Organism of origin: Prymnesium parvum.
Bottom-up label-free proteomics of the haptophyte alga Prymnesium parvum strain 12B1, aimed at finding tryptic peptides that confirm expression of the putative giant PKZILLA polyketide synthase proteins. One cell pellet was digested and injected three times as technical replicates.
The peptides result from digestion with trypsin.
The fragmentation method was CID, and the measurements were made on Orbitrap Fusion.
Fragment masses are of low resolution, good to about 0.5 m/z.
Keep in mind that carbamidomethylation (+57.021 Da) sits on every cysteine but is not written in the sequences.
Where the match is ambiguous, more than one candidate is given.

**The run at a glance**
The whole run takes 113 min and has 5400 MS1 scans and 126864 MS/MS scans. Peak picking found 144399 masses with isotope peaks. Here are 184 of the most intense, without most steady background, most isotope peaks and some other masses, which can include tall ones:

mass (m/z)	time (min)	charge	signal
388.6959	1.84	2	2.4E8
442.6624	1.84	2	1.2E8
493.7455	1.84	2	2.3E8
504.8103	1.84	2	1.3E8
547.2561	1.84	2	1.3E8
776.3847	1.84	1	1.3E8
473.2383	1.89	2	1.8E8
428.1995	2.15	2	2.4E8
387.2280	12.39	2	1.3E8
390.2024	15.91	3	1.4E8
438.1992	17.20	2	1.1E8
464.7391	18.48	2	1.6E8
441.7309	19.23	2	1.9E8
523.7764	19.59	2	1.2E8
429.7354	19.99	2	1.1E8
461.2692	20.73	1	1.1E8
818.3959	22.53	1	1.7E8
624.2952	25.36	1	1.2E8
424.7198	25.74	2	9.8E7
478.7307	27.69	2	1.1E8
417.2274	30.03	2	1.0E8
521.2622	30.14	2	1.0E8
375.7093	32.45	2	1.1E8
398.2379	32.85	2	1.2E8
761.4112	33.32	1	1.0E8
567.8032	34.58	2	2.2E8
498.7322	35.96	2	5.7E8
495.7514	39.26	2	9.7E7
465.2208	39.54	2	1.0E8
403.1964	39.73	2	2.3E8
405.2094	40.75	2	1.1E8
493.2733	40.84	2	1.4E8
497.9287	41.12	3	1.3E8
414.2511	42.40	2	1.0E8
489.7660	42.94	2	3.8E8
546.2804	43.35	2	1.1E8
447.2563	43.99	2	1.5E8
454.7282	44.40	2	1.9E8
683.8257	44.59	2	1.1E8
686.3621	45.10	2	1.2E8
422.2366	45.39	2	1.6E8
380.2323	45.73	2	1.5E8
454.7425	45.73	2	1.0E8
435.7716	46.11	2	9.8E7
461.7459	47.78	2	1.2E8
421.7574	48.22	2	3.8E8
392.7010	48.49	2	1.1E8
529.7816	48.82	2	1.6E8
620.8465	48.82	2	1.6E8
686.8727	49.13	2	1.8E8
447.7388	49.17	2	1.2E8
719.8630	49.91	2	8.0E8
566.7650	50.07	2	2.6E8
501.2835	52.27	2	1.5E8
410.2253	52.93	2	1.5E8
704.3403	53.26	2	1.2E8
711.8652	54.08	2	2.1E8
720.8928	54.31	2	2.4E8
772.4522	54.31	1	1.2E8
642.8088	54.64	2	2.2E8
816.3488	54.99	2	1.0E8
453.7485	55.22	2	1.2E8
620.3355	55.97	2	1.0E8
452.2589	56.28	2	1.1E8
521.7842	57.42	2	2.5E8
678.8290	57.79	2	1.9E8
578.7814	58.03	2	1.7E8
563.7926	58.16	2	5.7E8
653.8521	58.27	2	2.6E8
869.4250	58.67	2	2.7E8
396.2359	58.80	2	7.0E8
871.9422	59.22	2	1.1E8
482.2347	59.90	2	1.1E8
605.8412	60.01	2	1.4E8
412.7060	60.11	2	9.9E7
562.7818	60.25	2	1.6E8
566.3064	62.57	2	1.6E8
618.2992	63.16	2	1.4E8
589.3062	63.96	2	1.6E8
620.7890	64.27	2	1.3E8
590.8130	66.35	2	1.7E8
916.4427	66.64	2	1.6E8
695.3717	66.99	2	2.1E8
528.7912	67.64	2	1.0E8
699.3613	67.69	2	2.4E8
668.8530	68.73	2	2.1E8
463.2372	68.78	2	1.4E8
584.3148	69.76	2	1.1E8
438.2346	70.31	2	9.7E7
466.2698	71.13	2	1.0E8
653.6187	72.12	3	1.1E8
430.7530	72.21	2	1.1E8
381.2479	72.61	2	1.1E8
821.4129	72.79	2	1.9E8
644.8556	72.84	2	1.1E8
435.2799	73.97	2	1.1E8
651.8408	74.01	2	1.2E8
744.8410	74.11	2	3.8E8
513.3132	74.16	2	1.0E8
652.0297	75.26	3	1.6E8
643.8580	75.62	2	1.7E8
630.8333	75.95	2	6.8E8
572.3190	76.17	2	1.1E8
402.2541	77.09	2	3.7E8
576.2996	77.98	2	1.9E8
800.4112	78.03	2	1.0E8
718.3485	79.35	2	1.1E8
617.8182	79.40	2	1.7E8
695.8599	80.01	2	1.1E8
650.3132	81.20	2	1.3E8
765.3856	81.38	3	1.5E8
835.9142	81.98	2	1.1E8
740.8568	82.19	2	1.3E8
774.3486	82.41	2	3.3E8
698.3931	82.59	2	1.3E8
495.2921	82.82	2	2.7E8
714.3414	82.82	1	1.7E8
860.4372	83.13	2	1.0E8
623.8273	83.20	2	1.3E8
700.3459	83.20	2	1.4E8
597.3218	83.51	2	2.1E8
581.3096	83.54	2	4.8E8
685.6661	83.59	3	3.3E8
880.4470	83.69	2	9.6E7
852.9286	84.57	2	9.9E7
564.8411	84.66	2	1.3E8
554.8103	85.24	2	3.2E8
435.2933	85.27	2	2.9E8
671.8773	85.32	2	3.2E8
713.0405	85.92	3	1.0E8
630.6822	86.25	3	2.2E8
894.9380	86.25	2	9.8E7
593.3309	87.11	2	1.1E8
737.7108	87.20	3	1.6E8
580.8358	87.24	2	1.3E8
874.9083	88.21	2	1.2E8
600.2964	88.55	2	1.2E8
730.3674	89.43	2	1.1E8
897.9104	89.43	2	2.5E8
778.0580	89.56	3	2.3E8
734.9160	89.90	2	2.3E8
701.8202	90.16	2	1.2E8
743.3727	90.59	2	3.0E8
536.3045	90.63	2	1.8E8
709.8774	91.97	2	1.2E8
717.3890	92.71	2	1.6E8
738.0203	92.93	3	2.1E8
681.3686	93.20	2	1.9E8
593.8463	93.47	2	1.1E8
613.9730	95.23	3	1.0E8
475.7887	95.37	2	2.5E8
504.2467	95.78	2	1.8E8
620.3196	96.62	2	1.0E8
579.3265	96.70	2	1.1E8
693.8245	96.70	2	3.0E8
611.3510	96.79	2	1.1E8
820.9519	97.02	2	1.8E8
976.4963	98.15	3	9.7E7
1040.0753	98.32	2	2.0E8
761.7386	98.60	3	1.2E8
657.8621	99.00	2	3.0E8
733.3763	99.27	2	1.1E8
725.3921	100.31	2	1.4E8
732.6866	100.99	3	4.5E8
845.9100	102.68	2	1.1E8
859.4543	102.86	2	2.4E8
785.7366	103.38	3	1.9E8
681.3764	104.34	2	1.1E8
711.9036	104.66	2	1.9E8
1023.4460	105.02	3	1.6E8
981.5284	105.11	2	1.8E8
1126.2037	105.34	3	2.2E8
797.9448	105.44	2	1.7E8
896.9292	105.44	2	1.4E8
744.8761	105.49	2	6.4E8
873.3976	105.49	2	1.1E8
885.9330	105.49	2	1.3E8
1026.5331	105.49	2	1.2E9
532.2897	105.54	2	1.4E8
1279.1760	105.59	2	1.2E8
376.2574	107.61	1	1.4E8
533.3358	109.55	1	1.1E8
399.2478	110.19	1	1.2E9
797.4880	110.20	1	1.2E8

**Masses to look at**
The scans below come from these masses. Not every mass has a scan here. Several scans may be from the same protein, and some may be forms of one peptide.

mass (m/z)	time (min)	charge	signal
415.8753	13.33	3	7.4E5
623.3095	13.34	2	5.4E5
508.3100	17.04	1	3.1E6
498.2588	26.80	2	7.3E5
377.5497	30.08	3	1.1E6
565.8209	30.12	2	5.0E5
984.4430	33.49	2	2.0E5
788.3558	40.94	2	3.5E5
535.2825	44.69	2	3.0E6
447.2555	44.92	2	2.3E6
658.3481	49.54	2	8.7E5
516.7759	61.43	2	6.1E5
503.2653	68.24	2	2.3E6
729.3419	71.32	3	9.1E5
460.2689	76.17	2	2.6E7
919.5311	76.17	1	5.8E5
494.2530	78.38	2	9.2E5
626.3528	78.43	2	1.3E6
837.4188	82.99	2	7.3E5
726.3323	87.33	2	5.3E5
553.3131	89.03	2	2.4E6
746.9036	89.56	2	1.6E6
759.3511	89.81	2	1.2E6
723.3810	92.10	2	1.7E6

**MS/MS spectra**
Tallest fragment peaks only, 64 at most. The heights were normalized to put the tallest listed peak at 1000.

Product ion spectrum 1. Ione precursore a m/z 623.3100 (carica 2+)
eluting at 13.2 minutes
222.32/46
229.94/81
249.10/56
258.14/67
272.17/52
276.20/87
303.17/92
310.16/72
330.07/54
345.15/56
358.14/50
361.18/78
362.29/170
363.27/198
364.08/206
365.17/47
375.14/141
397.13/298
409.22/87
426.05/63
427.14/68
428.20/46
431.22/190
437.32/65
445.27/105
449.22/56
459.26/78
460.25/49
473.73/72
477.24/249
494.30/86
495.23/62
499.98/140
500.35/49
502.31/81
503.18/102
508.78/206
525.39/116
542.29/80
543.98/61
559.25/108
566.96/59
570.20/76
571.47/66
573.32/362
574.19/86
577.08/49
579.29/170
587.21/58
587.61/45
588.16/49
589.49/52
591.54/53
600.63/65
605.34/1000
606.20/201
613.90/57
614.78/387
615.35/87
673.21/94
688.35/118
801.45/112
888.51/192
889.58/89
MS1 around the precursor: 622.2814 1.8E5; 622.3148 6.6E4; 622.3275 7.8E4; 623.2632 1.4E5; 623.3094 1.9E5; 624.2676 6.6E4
Explained peaks: y2 = 303.17, y3 = 431.22, y4 = 502.31, y5 = 573.32, y6 = 688.35, y7 = 801.45, y8 = 888.51, y9++ = 508.78, b2 = 229.94, b3 = 358.14, b6 = 673.21, b4-H2O = 427.14, a3 = 330.07, parent-H2O++ = 614.78, y5 isotope = 574.19, y8 isotope = 889.58
Suggested sequence: NDQSLDAAQKR (confidence 99%)

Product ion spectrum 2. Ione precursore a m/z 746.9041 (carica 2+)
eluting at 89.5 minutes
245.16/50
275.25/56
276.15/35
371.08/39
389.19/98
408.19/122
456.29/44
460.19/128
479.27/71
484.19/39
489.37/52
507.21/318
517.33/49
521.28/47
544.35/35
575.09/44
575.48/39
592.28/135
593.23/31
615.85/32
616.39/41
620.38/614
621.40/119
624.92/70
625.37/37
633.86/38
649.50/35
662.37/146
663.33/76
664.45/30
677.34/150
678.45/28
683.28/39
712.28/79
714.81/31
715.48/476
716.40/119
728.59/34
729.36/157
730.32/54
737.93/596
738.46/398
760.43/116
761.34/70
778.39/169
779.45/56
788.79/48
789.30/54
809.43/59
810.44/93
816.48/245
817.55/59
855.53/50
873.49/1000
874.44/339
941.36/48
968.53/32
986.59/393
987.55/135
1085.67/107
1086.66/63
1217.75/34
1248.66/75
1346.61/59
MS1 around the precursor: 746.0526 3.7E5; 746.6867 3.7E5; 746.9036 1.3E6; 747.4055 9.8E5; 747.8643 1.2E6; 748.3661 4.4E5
Explained peaks: y2 = 276.15, y3 = 389.19, y4 = 517.33, y6 = 715.48, y7 = 816.48, y8 = 873.49, y9 = 986.59, y10 = 1085.67, y11 = 1248.66, y11++ = 624.92, b2 = 245.16, b3 = 408.19, b4 = 507.21, b5 = 620.38, b6 = 677.34, b7 = 778.39, b11 = 1217.75, b12 = 1346.61, y8-H2O = 855.53, y9-H2O = 968.53, b4-H2O = 489.37, b7-H2O = 760.43, a4 = 479.27, a5 = 592.28, parent-H2O++ = 737.93, b5 isotope = 621.40, b6 isotope = 678.45, y6 isotope = 716.40, b7-H2O isotope = 761.34, b7 isotope = 779.45, y7 isotope = 817.55, y8 isotope = 874.44, y9 isotope = 987.55
Suggested sequence: LMYVLGTPTQLEK (confidence 99%)

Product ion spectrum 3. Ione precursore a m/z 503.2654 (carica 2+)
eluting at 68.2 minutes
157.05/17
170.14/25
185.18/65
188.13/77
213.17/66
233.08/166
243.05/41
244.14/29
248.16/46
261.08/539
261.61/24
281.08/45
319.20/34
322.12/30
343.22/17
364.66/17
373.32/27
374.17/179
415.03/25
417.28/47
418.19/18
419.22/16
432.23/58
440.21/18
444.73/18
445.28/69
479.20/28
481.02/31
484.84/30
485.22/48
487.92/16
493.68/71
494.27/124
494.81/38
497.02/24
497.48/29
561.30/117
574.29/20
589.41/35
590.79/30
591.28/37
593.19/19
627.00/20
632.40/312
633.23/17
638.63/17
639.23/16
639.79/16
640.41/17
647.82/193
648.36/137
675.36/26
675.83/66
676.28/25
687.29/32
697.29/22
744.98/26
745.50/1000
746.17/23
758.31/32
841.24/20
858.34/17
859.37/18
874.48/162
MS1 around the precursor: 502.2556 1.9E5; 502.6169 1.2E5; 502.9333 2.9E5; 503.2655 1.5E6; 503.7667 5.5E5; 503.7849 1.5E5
Explained peaks: y2 = 248.16, y3 = 319.20, y4 = 432.23, y5 = 561.30, y6 = 632.40, y7 = 745.50, y7++ = 373.32, y8 = 874.48, b2 = 261.08, b3 = 374.17, b4 = 445.28, b5 = 574.29, b6 = 687.29, b7 = 758.31, b8 = 859.37, b2-H2O = 243.05, a2 = 233.08, parent-H2O++ = 494.27, y6 isotope = 633.23
Suggested sequence: MELAELATK (confidence 99%)

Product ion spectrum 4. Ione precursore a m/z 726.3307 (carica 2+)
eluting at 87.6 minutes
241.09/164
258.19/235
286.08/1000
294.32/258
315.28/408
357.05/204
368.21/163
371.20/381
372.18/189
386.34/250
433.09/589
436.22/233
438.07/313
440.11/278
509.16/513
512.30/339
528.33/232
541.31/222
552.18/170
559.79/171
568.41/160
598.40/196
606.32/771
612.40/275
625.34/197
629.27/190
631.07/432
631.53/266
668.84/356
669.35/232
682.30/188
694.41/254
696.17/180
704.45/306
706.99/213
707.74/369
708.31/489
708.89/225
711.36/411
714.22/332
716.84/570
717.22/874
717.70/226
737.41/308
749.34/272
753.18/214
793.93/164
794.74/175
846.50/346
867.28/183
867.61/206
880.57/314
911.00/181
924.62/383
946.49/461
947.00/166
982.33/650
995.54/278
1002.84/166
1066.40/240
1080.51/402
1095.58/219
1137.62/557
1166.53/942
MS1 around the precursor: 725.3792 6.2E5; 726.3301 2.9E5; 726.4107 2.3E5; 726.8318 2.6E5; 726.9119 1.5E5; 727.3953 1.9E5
Explained peaks: y4 = 509.16, y5 = 606.32, y6 = 753.18, y7 = 867.28, y8 = 982.33, y9 = 1095.58, y10 = 1166.53, b2 = 286.08, b3 = 357.05, b7 = 846.50, b6-NH3 = 682.30, a2 = 258.19, parent-H2O++ = 717.22
Suggested sequence: WVALDNFPDCSK (confidence 99%)

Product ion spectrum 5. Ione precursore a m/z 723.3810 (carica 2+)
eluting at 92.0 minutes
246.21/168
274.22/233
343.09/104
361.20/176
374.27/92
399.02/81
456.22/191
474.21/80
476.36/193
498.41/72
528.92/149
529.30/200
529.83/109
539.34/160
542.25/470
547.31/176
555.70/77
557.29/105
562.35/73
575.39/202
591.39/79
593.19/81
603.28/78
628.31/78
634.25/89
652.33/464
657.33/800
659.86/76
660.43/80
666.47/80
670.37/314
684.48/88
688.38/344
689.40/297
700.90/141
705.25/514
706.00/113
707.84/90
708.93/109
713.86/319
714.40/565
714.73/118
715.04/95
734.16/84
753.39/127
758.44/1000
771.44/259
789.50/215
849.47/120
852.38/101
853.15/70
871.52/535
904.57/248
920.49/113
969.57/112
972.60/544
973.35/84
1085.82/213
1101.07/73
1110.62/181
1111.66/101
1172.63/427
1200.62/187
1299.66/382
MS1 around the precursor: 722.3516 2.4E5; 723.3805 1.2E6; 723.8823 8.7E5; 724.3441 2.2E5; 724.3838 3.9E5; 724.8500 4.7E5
Explained peaks: y3 = 374.27, y5 = 542.25, y6 = 657.33, y7 = 758.44, y8 = 871.52, y9 = 972.60, y10 = 1085.82, y11 = 1172.63, b2 = 274.22, b3 = 361.20, b4 = 474.21, b5 = 575.39, b6 = 688.38, b7 = 789.50, b8 = 904.57, b11 = 1200.62, b12 = 1299.66, b3-H2O = 343.09, b4-H2O = 456.22, b5-H2O = 557.29, b6-H2O = 670.37, b7-H2O = 771.44, a5 = 547.31, y2 or a2 = 246.21, parent-H2O++ = 714.40
Suggested sequence: SWSLTLTDPAQVK (confidence 99%)

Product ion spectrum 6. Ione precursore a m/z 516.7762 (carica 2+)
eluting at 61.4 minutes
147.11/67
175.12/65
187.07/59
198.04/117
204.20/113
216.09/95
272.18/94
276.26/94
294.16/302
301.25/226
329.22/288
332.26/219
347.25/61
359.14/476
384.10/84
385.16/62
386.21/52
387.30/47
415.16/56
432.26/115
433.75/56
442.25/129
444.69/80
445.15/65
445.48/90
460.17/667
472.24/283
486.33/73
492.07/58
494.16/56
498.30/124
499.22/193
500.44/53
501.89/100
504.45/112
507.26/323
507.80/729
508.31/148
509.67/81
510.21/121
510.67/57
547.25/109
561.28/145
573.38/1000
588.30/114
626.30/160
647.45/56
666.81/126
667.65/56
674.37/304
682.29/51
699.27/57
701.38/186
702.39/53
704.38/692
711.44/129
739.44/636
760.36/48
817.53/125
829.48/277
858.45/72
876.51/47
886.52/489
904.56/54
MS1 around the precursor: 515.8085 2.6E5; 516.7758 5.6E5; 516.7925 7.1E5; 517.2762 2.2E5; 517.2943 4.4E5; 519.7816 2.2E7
Explained peaks: y1 = 147.11, y2 = 204.20, y3 = 332.26, y6 = 573.38, y7 = 704.38, y8 = 817.53, b3 = 216.09, b4 = 329.22, b5 = 460.17, b7 = 588.30, b8 = 701.38, b9 = 829.48, b10 = 886.52, y2-NH3 = 187.07, b3-H2O = 198.04, b5-H2O = 442.25, a4 = 301.25, a5 = 432.26, a10 = 858.45, parent-H2O++ = 507.80, b8 isotope = 702.39
Suggested sequence: GSAIMGALQGK (confidence 99%)

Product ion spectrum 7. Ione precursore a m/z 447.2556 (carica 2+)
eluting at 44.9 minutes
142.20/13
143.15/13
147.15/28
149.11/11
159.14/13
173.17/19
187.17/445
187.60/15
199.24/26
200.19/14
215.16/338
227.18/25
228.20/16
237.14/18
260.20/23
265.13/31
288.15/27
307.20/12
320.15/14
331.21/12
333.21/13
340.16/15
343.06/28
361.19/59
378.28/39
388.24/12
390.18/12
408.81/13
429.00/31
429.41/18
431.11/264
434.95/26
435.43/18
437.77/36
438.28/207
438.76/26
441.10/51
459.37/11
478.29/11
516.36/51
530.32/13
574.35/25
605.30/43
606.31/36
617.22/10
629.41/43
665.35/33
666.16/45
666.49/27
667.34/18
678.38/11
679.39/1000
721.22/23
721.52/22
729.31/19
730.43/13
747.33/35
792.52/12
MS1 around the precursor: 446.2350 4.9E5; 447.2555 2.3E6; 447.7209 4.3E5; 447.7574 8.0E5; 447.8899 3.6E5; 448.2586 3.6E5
Explained peaks: y1 = 147.15, y6 = 516.36, y7 = 679.39, b2 = 215.16, b3 = 378.28, b8 = 747.33, b3-NH3 = 361.19, a2 = 187.17, parent-H2O++ = 438.28
Suggested sequence: TIYGAGLAK (confidence 99%)

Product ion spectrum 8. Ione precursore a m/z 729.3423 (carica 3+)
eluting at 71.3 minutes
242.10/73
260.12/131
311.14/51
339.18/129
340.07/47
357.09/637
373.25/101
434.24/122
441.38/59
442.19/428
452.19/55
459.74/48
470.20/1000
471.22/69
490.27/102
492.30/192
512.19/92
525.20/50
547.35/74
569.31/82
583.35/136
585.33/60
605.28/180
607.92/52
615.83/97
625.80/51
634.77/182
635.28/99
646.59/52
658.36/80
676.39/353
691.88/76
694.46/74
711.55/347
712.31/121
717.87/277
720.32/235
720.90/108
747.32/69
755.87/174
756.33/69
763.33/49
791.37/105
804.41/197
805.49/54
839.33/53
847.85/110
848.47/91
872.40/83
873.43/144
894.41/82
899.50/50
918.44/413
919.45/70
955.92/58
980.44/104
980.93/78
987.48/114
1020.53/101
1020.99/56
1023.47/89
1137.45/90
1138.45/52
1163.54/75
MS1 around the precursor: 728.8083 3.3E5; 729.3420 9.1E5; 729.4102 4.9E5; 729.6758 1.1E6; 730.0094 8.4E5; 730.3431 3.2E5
Explained peaks: y4 = 490.27, y5 = 605.28, y7 = 804.41, y8 = 918.44, y8++ = 459.74, y9++ = 525.20, y10 = 1163.54, y15++ = 847.85, b4 = 492.30, b7 = 763.33, b8 = 894.41, b9 = 1023.47, b9++ = 512.19, b10 = 1137.45, b10++ = 569.31, b11++ = 634.77, b14++ = 791.37, b16++ = 899.50, b17++ = 955.92, b18++ = 1020.53, b11-H2O++ = 625.80, b6++ or y6++ = 339.18, b6-H2O or y6-H2O = 658.36, y6 or b6 = 676.39, y13++ or b13++ = 755.87, y7 isotope = 805.49, y8 isotope = 919.45, b10 isotope = 1138.45
Suggested sequence: LHIQPSSMENMNQADTLEK (confidence 99%)

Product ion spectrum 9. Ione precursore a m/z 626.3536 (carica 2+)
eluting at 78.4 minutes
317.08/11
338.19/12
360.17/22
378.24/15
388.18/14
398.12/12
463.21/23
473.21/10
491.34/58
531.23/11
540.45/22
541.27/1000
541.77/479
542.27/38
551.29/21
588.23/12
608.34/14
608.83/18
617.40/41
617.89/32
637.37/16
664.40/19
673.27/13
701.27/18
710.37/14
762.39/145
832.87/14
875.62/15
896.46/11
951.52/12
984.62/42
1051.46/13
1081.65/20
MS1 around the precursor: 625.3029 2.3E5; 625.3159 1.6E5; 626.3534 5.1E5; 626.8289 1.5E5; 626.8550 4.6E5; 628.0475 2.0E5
Explained peaks: y10 = 984.62, y11 = 1081.65, y11++ = 541.27, b6 = 551.29, parent-H2O++ = 617.40
Suggested sequence: GLPPSVLEAAAAR (confidence 99%)

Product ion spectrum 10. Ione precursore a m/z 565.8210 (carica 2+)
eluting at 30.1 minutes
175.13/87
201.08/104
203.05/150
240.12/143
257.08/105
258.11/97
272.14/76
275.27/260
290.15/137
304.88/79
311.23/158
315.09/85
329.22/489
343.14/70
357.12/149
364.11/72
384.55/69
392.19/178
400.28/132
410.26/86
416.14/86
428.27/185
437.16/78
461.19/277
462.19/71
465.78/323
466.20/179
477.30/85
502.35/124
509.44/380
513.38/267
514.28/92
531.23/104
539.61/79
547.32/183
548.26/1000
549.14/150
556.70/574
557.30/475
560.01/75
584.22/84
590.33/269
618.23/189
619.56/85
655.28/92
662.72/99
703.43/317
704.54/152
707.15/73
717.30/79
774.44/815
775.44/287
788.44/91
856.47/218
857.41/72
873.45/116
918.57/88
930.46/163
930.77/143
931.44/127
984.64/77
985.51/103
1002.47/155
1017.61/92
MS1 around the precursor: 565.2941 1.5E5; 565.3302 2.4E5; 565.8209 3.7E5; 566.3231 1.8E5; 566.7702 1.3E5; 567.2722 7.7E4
Explained peaks: y2 = 275.27, y4 = 461.19, y5 = 590.33, y6 = 703.43, y7 = 774.44, y8 = 873.45, y8++ = 437.16, y9 = 930.46, y9++ = 465.78, y10 = 1017.61, y10++ = 509.44, b2 = 201.08, b4 = 357.12, b5 = 428.27, b9 = 856.47, b10 = 984.64, y6-H2O++ = 343.14, b3-H2O = 240.12, b5-H2O = 410.26, a4 = 329.22, a5 = 400.28, a6 = 513.38, parent-H2O++ = 556.70, y4 isotope = 462.19, y6 isotope = 704.54, y7 isotope = 775.44, b9 isotope = 857.41
Suggested sequence: LSGVALEGEKK (confidence 99%)

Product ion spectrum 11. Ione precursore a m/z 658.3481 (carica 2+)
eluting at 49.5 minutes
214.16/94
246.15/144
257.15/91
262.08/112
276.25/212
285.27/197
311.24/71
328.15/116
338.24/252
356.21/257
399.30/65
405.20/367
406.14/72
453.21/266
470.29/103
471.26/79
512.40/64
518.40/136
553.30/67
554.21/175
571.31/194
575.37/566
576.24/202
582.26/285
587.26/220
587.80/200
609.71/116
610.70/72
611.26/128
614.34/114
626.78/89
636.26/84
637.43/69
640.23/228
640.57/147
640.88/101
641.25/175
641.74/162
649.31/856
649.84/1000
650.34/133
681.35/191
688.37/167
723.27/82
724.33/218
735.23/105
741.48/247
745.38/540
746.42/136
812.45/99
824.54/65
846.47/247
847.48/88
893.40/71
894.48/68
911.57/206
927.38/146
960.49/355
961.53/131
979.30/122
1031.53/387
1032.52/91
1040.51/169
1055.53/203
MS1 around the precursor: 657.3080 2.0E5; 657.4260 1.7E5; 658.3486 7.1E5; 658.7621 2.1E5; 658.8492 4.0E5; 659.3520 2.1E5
Explained peaks: y2 = 276.25, y3 = 405.20, y4 = 518.40, y5 = 575.37, y6 = 688.37, y7 = 745.38, y8 = 846.47, y9 = 960.49, y10 = 1031.53, b3 = 214.16, b4 = 285.27, b5 = 356.21, b6 = 470.29, b7 = 571.31, b9 = 741.48, b11 = 911.57, b12 = 1040.51, b5-H2O = 338.24, b6-NH3 = 453.21, b7-H2O = 553.30, b7-NH3 = 554.21, b8-NH3 = 611.26, b9-NH3 = 724.33, b11-H2O = 893.40, a4 = 257.15, a5 = 328.15, parent-H2O++ = 649.84, y3 isotope = 406.14, y5 isotope = 576.24, y7 isotope = 746.42, y8 isotope = 847.48, y9 isotope = 961.53, y10 isotope = 1032.52
Suggested sequence: AAAAANTGLGLETR (confidence 99%)

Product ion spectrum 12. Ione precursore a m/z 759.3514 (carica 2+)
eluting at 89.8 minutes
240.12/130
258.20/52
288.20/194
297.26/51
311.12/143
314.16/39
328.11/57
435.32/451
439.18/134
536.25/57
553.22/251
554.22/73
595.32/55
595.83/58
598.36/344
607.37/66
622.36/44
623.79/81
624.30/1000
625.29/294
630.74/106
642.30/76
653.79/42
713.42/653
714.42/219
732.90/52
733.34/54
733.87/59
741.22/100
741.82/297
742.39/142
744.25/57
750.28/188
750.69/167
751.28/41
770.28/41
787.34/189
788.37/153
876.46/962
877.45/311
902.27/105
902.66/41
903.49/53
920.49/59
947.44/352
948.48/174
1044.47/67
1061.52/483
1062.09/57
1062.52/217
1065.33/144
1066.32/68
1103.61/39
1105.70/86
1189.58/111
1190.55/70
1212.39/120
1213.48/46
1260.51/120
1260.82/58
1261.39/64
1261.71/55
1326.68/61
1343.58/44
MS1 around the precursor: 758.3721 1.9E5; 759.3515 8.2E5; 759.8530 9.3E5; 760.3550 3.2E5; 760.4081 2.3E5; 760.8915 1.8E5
Explained peaks: y2 = 288.20, y3 = 435.32, y4 = 598.36, y5 = 713.42, y6 = 876.46, y7 = 947.44, y8 = 1061.52, y9 = 1189.58, y9++ = 595.32, y10 = 1260.51, y10++ = 630.74, b2 = 258.20, b6 = 642.30, b8 = 920.49, b11 = 1343.58, y8-NH3 = 1044.47, b2-H2O = 240.12, b3-H2O = 311.12, b4-H2O = 439.18, b5-H2O = 553.22, b6-H2O = 624.30, b7-H2O = 787.34, b11-NH3 = 1326.68, parent-H2O++ = 750.28, y5 isotope = 714.42, y6 isotope = 877.45, y7 isotope = 948.48, y9 isotope = 1190.55
Suggested sequence: EQAQNAYDYFLR (confidence 99%)

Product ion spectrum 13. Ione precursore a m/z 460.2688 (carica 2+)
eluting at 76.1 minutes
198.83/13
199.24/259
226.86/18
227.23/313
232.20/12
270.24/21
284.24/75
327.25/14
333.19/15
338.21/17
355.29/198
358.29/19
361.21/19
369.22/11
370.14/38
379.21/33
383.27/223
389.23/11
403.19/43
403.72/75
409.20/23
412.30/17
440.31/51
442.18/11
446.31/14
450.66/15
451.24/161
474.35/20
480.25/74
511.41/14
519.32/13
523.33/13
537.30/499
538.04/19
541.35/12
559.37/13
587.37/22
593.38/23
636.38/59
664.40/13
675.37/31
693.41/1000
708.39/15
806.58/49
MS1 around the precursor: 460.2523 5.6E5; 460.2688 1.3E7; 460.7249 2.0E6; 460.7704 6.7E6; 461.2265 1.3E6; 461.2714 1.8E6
Explained peaks: y3 = 409.20, y4 = 480.25, y5 = 593.38, b5 = 440.31, parent-H2O++ = 451.24
Suggested sequence: AALALAFSR (confidence 90%)

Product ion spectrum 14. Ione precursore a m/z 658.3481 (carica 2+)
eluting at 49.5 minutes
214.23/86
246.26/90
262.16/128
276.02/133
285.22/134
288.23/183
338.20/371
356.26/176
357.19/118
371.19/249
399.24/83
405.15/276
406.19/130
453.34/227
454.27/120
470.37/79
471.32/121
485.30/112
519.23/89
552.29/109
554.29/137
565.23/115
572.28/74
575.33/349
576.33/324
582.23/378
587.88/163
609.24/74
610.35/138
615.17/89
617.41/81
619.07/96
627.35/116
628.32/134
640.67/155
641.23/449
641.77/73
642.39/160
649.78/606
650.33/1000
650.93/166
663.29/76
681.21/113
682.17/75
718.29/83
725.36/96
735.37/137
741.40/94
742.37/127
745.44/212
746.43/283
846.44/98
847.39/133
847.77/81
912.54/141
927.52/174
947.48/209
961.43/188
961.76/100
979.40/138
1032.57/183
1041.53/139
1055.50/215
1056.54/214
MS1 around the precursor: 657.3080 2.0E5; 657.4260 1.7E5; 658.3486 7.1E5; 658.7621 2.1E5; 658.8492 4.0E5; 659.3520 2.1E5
The same precursor as scan 11 and at about the same time. The peaks in common include scan 11's b5, b6, b9, y2, y3, y5, y7 and y8.
Explained peaks: y2 = 276.02, y3 = 405.15, y5 = 575.33, y7 = 745.44, y8 = 846.44, b3 = 214.23, b4 = 285.22, b5 = 356.26, b6 = 470.37, b8 = 628.32, b9 = 741.40, b5-H2O = 338.20, b6-NH3 = 453.34, b7-NH3 = 554.29, b8-H2O = 610.35, parent-H2O++ = 649.78, parent-NH3++ = 650.33
Suggested sequence: AAAAANTGLGLETR (confidence 99%)

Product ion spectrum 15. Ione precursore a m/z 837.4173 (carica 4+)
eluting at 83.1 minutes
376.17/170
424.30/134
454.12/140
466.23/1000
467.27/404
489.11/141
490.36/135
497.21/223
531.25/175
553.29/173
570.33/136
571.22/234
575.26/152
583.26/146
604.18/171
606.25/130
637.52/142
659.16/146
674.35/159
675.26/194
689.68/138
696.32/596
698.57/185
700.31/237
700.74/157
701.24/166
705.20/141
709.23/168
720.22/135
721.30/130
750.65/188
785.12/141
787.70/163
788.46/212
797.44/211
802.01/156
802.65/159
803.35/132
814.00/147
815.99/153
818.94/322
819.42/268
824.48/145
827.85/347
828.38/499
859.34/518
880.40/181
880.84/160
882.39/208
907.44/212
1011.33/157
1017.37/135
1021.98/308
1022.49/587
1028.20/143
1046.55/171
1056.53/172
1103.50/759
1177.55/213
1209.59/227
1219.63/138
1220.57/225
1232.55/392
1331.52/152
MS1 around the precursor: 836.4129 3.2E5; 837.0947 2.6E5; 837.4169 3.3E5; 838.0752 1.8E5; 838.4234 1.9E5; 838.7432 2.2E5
Explained peaks: none made
Suggested sequence: unidentified

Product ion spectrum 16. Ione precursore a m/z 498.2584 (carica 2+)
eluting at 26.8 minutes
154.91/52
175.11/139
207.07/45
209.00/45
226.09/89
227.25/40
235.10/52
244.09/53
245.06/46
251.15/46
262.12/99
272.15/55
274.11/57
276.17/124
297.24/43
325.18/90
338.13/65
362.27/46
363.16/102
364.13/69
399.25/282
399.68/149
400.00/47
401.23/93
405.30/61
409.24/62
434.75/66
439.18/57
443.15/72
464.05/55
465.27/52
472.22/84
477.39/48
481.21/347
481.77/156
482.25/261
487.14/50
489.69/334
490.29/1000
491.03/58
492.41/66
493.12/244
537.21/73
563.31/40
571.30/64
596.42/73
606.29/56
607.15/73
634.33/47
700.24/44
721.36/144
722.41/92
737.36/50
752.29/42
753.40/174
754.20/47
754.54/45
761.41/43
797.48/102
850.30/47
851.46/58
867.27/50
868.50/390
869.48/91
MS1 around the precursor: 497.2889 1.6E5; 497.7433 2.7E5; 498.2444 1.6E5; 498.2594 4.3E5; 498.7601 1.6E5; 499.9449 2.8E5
Explained peaks: y1 = 175.11, y2 = 276.17, y6 = 752.29, y7 = 867.27, b2 = 244.09, b2-H2O = 226.09, y3 or a3 = 363.16, parent-H2O++ = 489.69
Suggested sequence: KDFIESTR (confidence 90%)

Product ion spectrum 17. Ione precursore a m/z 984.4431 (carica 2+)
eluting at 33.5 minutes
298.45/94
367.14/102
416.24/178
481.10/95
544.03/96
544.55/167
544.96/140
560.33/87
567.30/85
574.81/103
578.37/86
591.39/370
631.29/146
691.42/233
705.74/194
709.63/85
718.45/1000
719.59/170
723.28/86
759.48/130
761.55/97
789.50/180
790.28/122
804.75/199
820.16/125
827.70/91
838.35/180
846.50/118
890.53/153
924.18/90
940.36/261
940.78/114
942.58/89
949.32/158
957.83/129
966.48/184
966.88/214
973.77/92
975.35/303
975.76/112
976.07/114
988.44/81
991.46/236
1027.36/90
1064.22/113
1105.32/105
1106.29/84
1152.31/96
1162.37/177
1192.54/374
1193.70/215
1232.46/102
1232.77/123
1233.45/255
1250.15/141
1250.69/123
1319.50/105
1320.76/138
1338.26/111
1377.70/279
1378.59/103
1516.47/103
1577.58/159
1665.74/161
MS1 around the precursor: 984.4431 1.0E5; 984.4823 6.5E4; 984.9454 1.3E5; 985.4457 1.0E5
Explained peaks: y3 = 416.24, y5 = 631.29, y6 = 718.45, y7 = 789.50, y8 = 890.53, y9 = 991.46, y11 = 1192.54, y13 = 1377.70, y15++ = 804.75, b6 = 591.39, b13 = 1250.69, b17 = 1665.74, b8-NH3 = 759.48, b13-H2O = 1232.46, b13-NH3 = 1233.45, b14-H2O = 1319.50, y4 or y10-H2O++ = 544.55, parent-H2O++ = 975.35, y6 isotope = 719.59, y11 isotope = 1193.70, y13 isotope = 1378.59
Suggested sequence: ADSSTENASNTTASSQLQR (confidence 99%)

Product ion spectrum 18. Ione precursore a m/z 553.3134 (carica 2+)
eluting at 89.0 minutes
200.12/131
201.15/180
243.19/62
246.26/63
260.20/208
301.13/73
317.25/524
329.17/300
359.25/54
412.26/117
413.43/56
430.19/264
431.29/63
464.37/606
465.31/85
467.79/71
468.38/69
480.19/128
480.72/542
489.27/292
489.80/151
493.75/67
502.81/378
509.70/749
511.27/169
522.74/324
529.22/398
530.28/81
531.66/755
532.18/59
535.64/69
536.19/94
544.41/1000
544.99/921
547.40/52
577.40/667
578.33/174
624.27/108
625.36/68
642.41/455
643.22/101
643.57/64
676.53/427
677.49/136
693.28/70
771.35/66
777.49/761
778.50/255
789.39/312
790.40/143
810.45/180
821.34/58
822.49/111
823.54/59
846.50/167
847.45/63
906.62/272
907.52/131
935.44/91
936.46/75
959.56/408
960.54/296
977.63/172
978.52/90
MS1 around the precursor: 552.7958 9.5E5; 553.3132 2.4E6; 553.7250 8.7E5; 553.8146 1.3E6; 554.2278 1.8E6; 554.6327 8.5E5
Explained peaks: y2 = 260.20, y3 = 317.25, y4 = 464.37, y5 = 577.40, y6 = 676.53, y7 = 777.49, y8 = 906.62, y9 = 977.63, y9++ = 489.27, b3 = 200.12, b4 = 329.17, b5 = 430.19, b6 = 529.22, b7 = 642.41, b8 = 789.39, b9 = 846.50, b10 = 959.56, y2-NH3 = 243.19, b5-H2O = 412.26, b6-H2O = 511.27, b7-H2O = 624.27, b8-H2O = 771.35, a4 = 301.13, parent-H2O++ = 544.41, b5 isotope = 431.29, y4 isotope = 465.31, b6 isotope = 530.28, y5 isotope = 578.33, b7 isotope = 643.22, y6 isotope = 677.49, y7 isotope = 778.50, b8 isotope = 790.40, b9 isotope = 847.45, y8 isotope = 907.52, y9 isotope = 978.52
Suggested sequence: GAAETVLFGLK (confidence 99%)

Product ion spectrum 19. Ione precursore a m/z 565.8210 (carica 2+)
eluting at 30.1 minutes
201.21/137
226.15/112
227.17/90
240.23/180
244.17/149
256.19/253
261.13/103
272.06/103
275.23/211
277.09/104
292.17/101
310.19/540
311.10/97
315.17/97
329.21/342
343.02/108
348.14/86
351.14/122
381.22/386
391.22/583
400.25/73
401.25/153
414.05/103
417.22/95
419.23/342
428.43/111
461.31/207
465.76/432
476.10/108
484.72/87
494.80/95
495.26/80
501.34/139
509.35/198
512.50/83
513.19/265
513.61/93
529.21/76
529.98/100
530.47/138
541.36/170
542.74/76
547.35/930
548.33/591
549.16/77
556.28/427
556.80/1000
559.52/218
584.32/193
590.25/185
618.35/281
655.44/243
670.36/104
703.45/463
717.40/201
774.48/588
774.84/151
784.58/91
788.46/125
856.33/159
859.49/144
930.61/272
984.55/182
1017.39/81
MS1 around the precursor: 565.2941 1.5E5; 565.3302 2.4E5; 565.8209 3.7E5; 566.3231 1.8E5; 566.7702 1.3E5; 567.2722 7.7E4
The same precursor as scan 10 and at about the same time. Recurring here: scan 10's y2, y4, y5, y6, y7, y9, y9++ and y10++.
Explained peaks: y2 = 275.23, y4 = 461.31, y5 = 590.25, y6 = 703.45, y7 = 774.48, y9 = 930.61, y9++ = 465.76, y10++ = 509.35, b2 = 201.21, b6 = 541.36, b7 = 670.36, b10 = 984.55, b3-H2O = 240.23, a4 = 329.21, a5 = 400.25, b5 or y8-H2O++ = 428.43, parent-H2O++ = 556.80
Suggested sequence: LSGVALEGEKK (confidence 99%)

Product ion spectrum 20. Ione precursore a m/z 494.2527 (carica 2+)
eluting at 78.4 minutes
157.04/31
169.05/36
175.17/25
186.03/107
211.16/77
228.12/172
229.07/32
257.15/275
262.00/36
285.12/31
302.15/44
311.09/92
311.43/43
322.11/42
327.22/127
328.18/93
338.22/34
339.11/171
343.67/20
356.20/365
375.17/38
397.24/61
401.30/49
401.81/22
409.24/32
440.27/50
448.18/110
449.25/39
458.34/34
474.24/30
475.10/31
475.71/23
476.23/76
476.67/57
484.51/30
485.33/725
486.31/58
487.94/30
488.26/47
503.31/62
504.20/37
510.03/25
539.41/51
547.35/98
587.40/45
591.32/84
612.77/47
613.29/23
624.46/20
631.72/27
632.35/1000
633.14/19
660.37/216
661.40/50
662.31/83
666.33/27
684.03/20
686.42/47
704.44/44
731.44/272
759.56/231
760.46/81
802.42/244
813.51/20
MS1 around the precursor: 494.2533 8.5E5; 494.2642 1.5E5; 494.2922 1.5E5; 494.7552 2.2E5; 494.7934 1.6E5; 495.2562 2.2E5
Explained peaks: y1 = 175.17, y4 = 632.35, y5 = 731.44, y6 = 802.42, b2 = 186.03, b3 = 257.15, b4 = 356.20, b5 = 503.31, b6 = 666.33, b7 = 813.51, b2-NH3 = 169.05, b4-H2O = 338.22, b4-NH3 = 339.11
Suggested sequence: ANAVFYFR (confidence 99%)

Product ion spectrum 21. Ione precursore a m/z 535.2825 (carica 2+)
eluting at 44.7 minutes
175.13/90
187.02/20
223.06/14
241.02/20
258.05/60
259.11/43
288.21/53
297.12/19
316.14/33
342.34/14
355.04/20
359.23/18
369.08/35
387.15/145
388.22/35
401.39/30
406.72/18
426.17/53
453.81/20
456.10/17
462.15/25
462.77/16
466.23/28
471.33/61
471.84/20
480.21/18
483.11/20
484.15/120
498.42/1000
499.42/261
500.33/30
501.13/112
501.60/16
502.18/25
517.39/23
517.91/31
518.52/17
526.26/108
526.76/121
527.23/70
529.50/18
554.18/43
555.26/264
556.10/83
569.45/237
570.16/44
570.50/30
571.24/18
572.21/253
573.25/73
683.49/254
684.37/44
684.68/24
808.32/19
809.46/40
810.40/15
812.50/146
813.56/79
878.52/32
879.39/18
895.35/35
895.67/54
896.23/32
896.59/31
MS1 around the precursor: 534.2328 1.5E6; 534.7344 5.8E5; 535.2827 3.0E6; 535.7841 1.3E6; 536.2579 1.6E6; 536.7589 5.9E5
Explained peaks: y1 = 175.13, y2 = 288.21, y3 = 401.39, y4 = 498.42, y5 = 569.45, y6 = 683.49, y7 = 812.50, y8++ = 471.33, b3 = 258.05, b4 = 387.15, b5 = 501.13, b6 = 572.21, b9 = 895.35, b4-H2O = 369.08, b5-NH3 = 484.15, b6-H2O = 554.18, b6-NH3 = 555.26, b9-NH3 = 878.52, parent-H2O++ = 526.26, b4 isotope = 388.22, y4 isotope = 499.42, b6-NH3 isotope = 556.10, b6 isotope = 573.25, y6 isotope = 684.37, y7 isotope = 813.56, b9-NH3 isotope = 879.39
Suggested sequence: AGEENAPLLR (confidence 99%)

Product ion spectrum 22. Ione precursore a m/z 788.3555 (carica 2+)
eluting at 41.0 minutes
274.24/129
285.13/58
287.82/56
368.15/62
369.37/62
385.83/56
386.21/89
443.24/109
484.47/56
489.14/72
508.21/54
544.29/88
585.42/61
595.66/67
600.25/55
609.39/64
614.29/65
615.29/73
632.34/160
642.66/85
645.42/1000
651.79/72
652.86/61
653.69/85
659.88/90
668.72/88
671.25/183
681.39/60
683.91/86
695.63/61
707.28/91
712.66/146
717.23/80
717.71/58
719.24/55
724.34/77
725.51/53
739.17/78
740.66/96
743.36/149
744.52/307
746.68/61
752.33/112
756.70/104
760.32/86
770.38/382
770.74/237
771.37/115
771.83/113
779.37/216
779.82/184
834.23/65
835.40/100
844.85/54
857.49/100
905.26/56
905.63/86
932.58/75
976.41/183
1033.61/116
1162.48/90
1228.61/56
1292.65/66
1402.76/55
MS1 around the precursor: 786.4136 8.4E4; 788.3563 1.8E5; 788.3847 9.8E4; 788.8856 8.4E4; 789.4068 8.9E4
Explained peaks: y6 = 632.34, y7 = 719.24, y8 = 834.23, y9 = 905.26, y10 = 976.41, y12 = 1162.48, y15++ = 717.23, b4 = 285.13, b7 = 600.25, b8 = 671.25, y6-H2O = 614.29, y6-NH3 = 615.29, y11-H2O++ = 544.29, b9-H2O = 724.34, a5 = 386.21, a6 = 443.24, parent-H2O++ = 779.37
Suggested sequence: AAAAEGEAADSEIDGAK (confidence 99%)

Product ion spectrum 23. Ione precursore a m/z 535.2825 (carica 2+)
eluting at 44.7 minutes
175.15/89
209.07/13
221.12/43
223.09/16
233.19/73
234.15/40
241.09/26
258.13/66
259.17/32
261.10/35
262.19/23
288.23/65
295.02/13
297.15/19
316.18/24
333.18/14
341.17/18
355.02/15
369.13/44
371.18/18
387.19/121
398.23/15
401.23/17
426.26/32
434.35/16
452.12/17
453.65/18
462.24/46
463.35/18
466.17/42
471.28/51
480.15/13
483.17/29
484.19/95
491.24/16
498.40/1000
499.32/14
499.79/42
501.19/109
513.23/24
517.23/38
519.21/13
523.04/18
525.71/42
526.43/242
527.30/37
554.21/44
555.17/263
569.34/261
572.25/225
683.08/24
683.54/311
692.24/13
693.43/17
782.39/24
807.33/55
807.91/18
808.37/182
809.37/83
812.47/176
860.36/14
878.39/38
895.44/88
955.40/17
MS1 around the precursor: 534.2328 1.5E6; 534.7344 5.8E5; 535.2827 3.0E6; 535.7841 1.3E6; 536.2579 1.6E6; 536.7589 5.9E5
The same precursor as scan 21 and at about the same time. The peaks in common include scan 21's b9, y1, y2, y4, y5, y6, y7 and y8++.
Explained peaks: y1 = 175.15, y2 = 288.23, y4 = 498.40, y5 = 569.34, y6 = 683.54, y7 = 812.47, y8++ = 471.28, y9++ = 499.79, b3 = 258.13, b4 = 387.19, b5 = 501.19, b6 = 572.25, b8 = 782.39, b9 = 895.44, b3-NH3 = 241.09, b4-H2O = 369.13, b5-H2O = 483.17, b5-NH3 = 484.19, b6-H2O = 554.21, b6-NH3 = 555.17, b9-NH3 = 878.39, parent-H2O++ = 526.43, y4 isotope = 499.32
Suggested sequence: AGEENAPLLR (confidence 99%)

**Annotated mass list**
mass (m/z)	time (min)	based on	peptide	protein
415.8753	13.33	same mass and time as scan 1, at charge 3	NDQSLDAAQKR	oligopeptidase A (A0AB34JI59)
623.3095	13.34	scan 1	NDQSLDAAQKR	oligopeptidase A (A0AB34JI59)
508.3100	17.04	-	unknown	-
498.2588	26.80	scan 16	KDFIESTR	Syntaxin 6/10/61 N-terminal domain-containing protein (A0AB34J1N4)
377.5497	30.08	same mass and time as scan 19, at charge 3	LSGVALEGEKK	oligopeptidase A (A0AB34JI59)
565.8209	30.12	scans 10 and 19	LSGVALEGEKK	oligopeptidase A (A0AB34JI59)
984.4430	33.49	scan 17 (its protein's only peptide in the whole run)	ADSSTENASNTTASSQLQR	Uncharacterized protein (A0AB34JTV0) (rests on one peptide)
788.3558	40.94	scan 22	AAAAEGEAADSEIDGAK	Protein kinase domain-containing protein (A0AB34J3S1)
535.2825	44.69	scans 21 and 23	AGEENAPLLR	oligopeptidase A (A0AB34JI59)
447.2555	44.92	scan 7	TIYGAGLAK	oligopeptidase A (A0AB34JI59)
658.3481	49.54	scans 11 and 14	AAAAANTGLGLETR	Rubisco LSMT substrate-binding domain-containing protein (A0AB34K199)
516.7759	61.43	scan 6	GSAIMGALQGK	Syntaxin 6/10/61 N-terminal domain-containing protein (A0AB34J1N4)
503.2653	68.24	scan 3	MELAELATK	oligopeptidase A (A0AB34JI59)
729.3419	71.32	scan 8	LHIQPSSMENMNQADTLEK	Histone deacetylase (A0AB34JU83)
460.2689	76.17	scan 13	AALALAFSR	Rubisco LSMT substrate-binding domain-containing protein (A0AB34K199)
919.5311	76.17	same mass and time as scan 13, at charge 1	AALALAFSR	Rubisco LSMT substrate-binding domain-containing protein (A0AB34K199)
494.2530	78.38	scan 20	ANAVFYFR	Nucleotidyl transferase domain-containing protein (A0AB34J3K0)
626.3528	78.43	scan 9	GLPPSVLEAAAAR	oligopeptidase A (A0AB34JI59)
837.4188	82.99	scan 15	unknown	-
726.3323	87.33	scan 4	WVALDNFPDCSK	Nucleotidyl transferase domain-containing protein (A0AB34J3K0)
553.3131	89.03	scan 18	GAAETVLFGLK	Nucleotidyl transferase domain-containing protein (A0AB34J3K0)
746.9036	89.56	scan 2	LMYVLGTPTQLEK	Nucleotidyl transferase domain-containing protein (A0AB34J3K0)
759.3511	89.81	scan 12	EQAQNAYDYFLR	Transmembrane protein 231 (A0AB34IGA4)
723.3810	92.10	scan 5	SWSLTLTDPAQVK	oligopeptidase A (A0AB34JI59)

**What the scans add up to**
- Scans 1, 3, 5, 7, 9, 10, 19, 21 and 23: 7 peptides of oligopeptidase A (AB1Y20_021400, A0AB34JI59). These scans cover residues 165-175, 186-196, 204-212, 223-248, 296-305 and 560-568 of its 734 residues.
- Scans 2, 4, 18 and 20: 4 peptides of Nucleotidyl transferase domain-containing protein (AB1Y20_005057, A0AB34J3K0). These scans cover residues 89-99, 134-141, 237-249 and 283-294 of its 294 residues.
- Scans 6 and 16: 2 peptides of Syntaxin 6/10/61 N-terminal domain-containing protein (AB1Y20_006112, A0AB34J1N4). These scans cover residues 85-92 and 120-130 of its 213 residues.
- Scans 11, 13 and 14: 2 peptides of Rubisco LSMT substrate-binding domain-containing protein (AB1Y20_015002, A0AB34K199). These scans cover residues 62-75 and 212-220 of its 510 residues.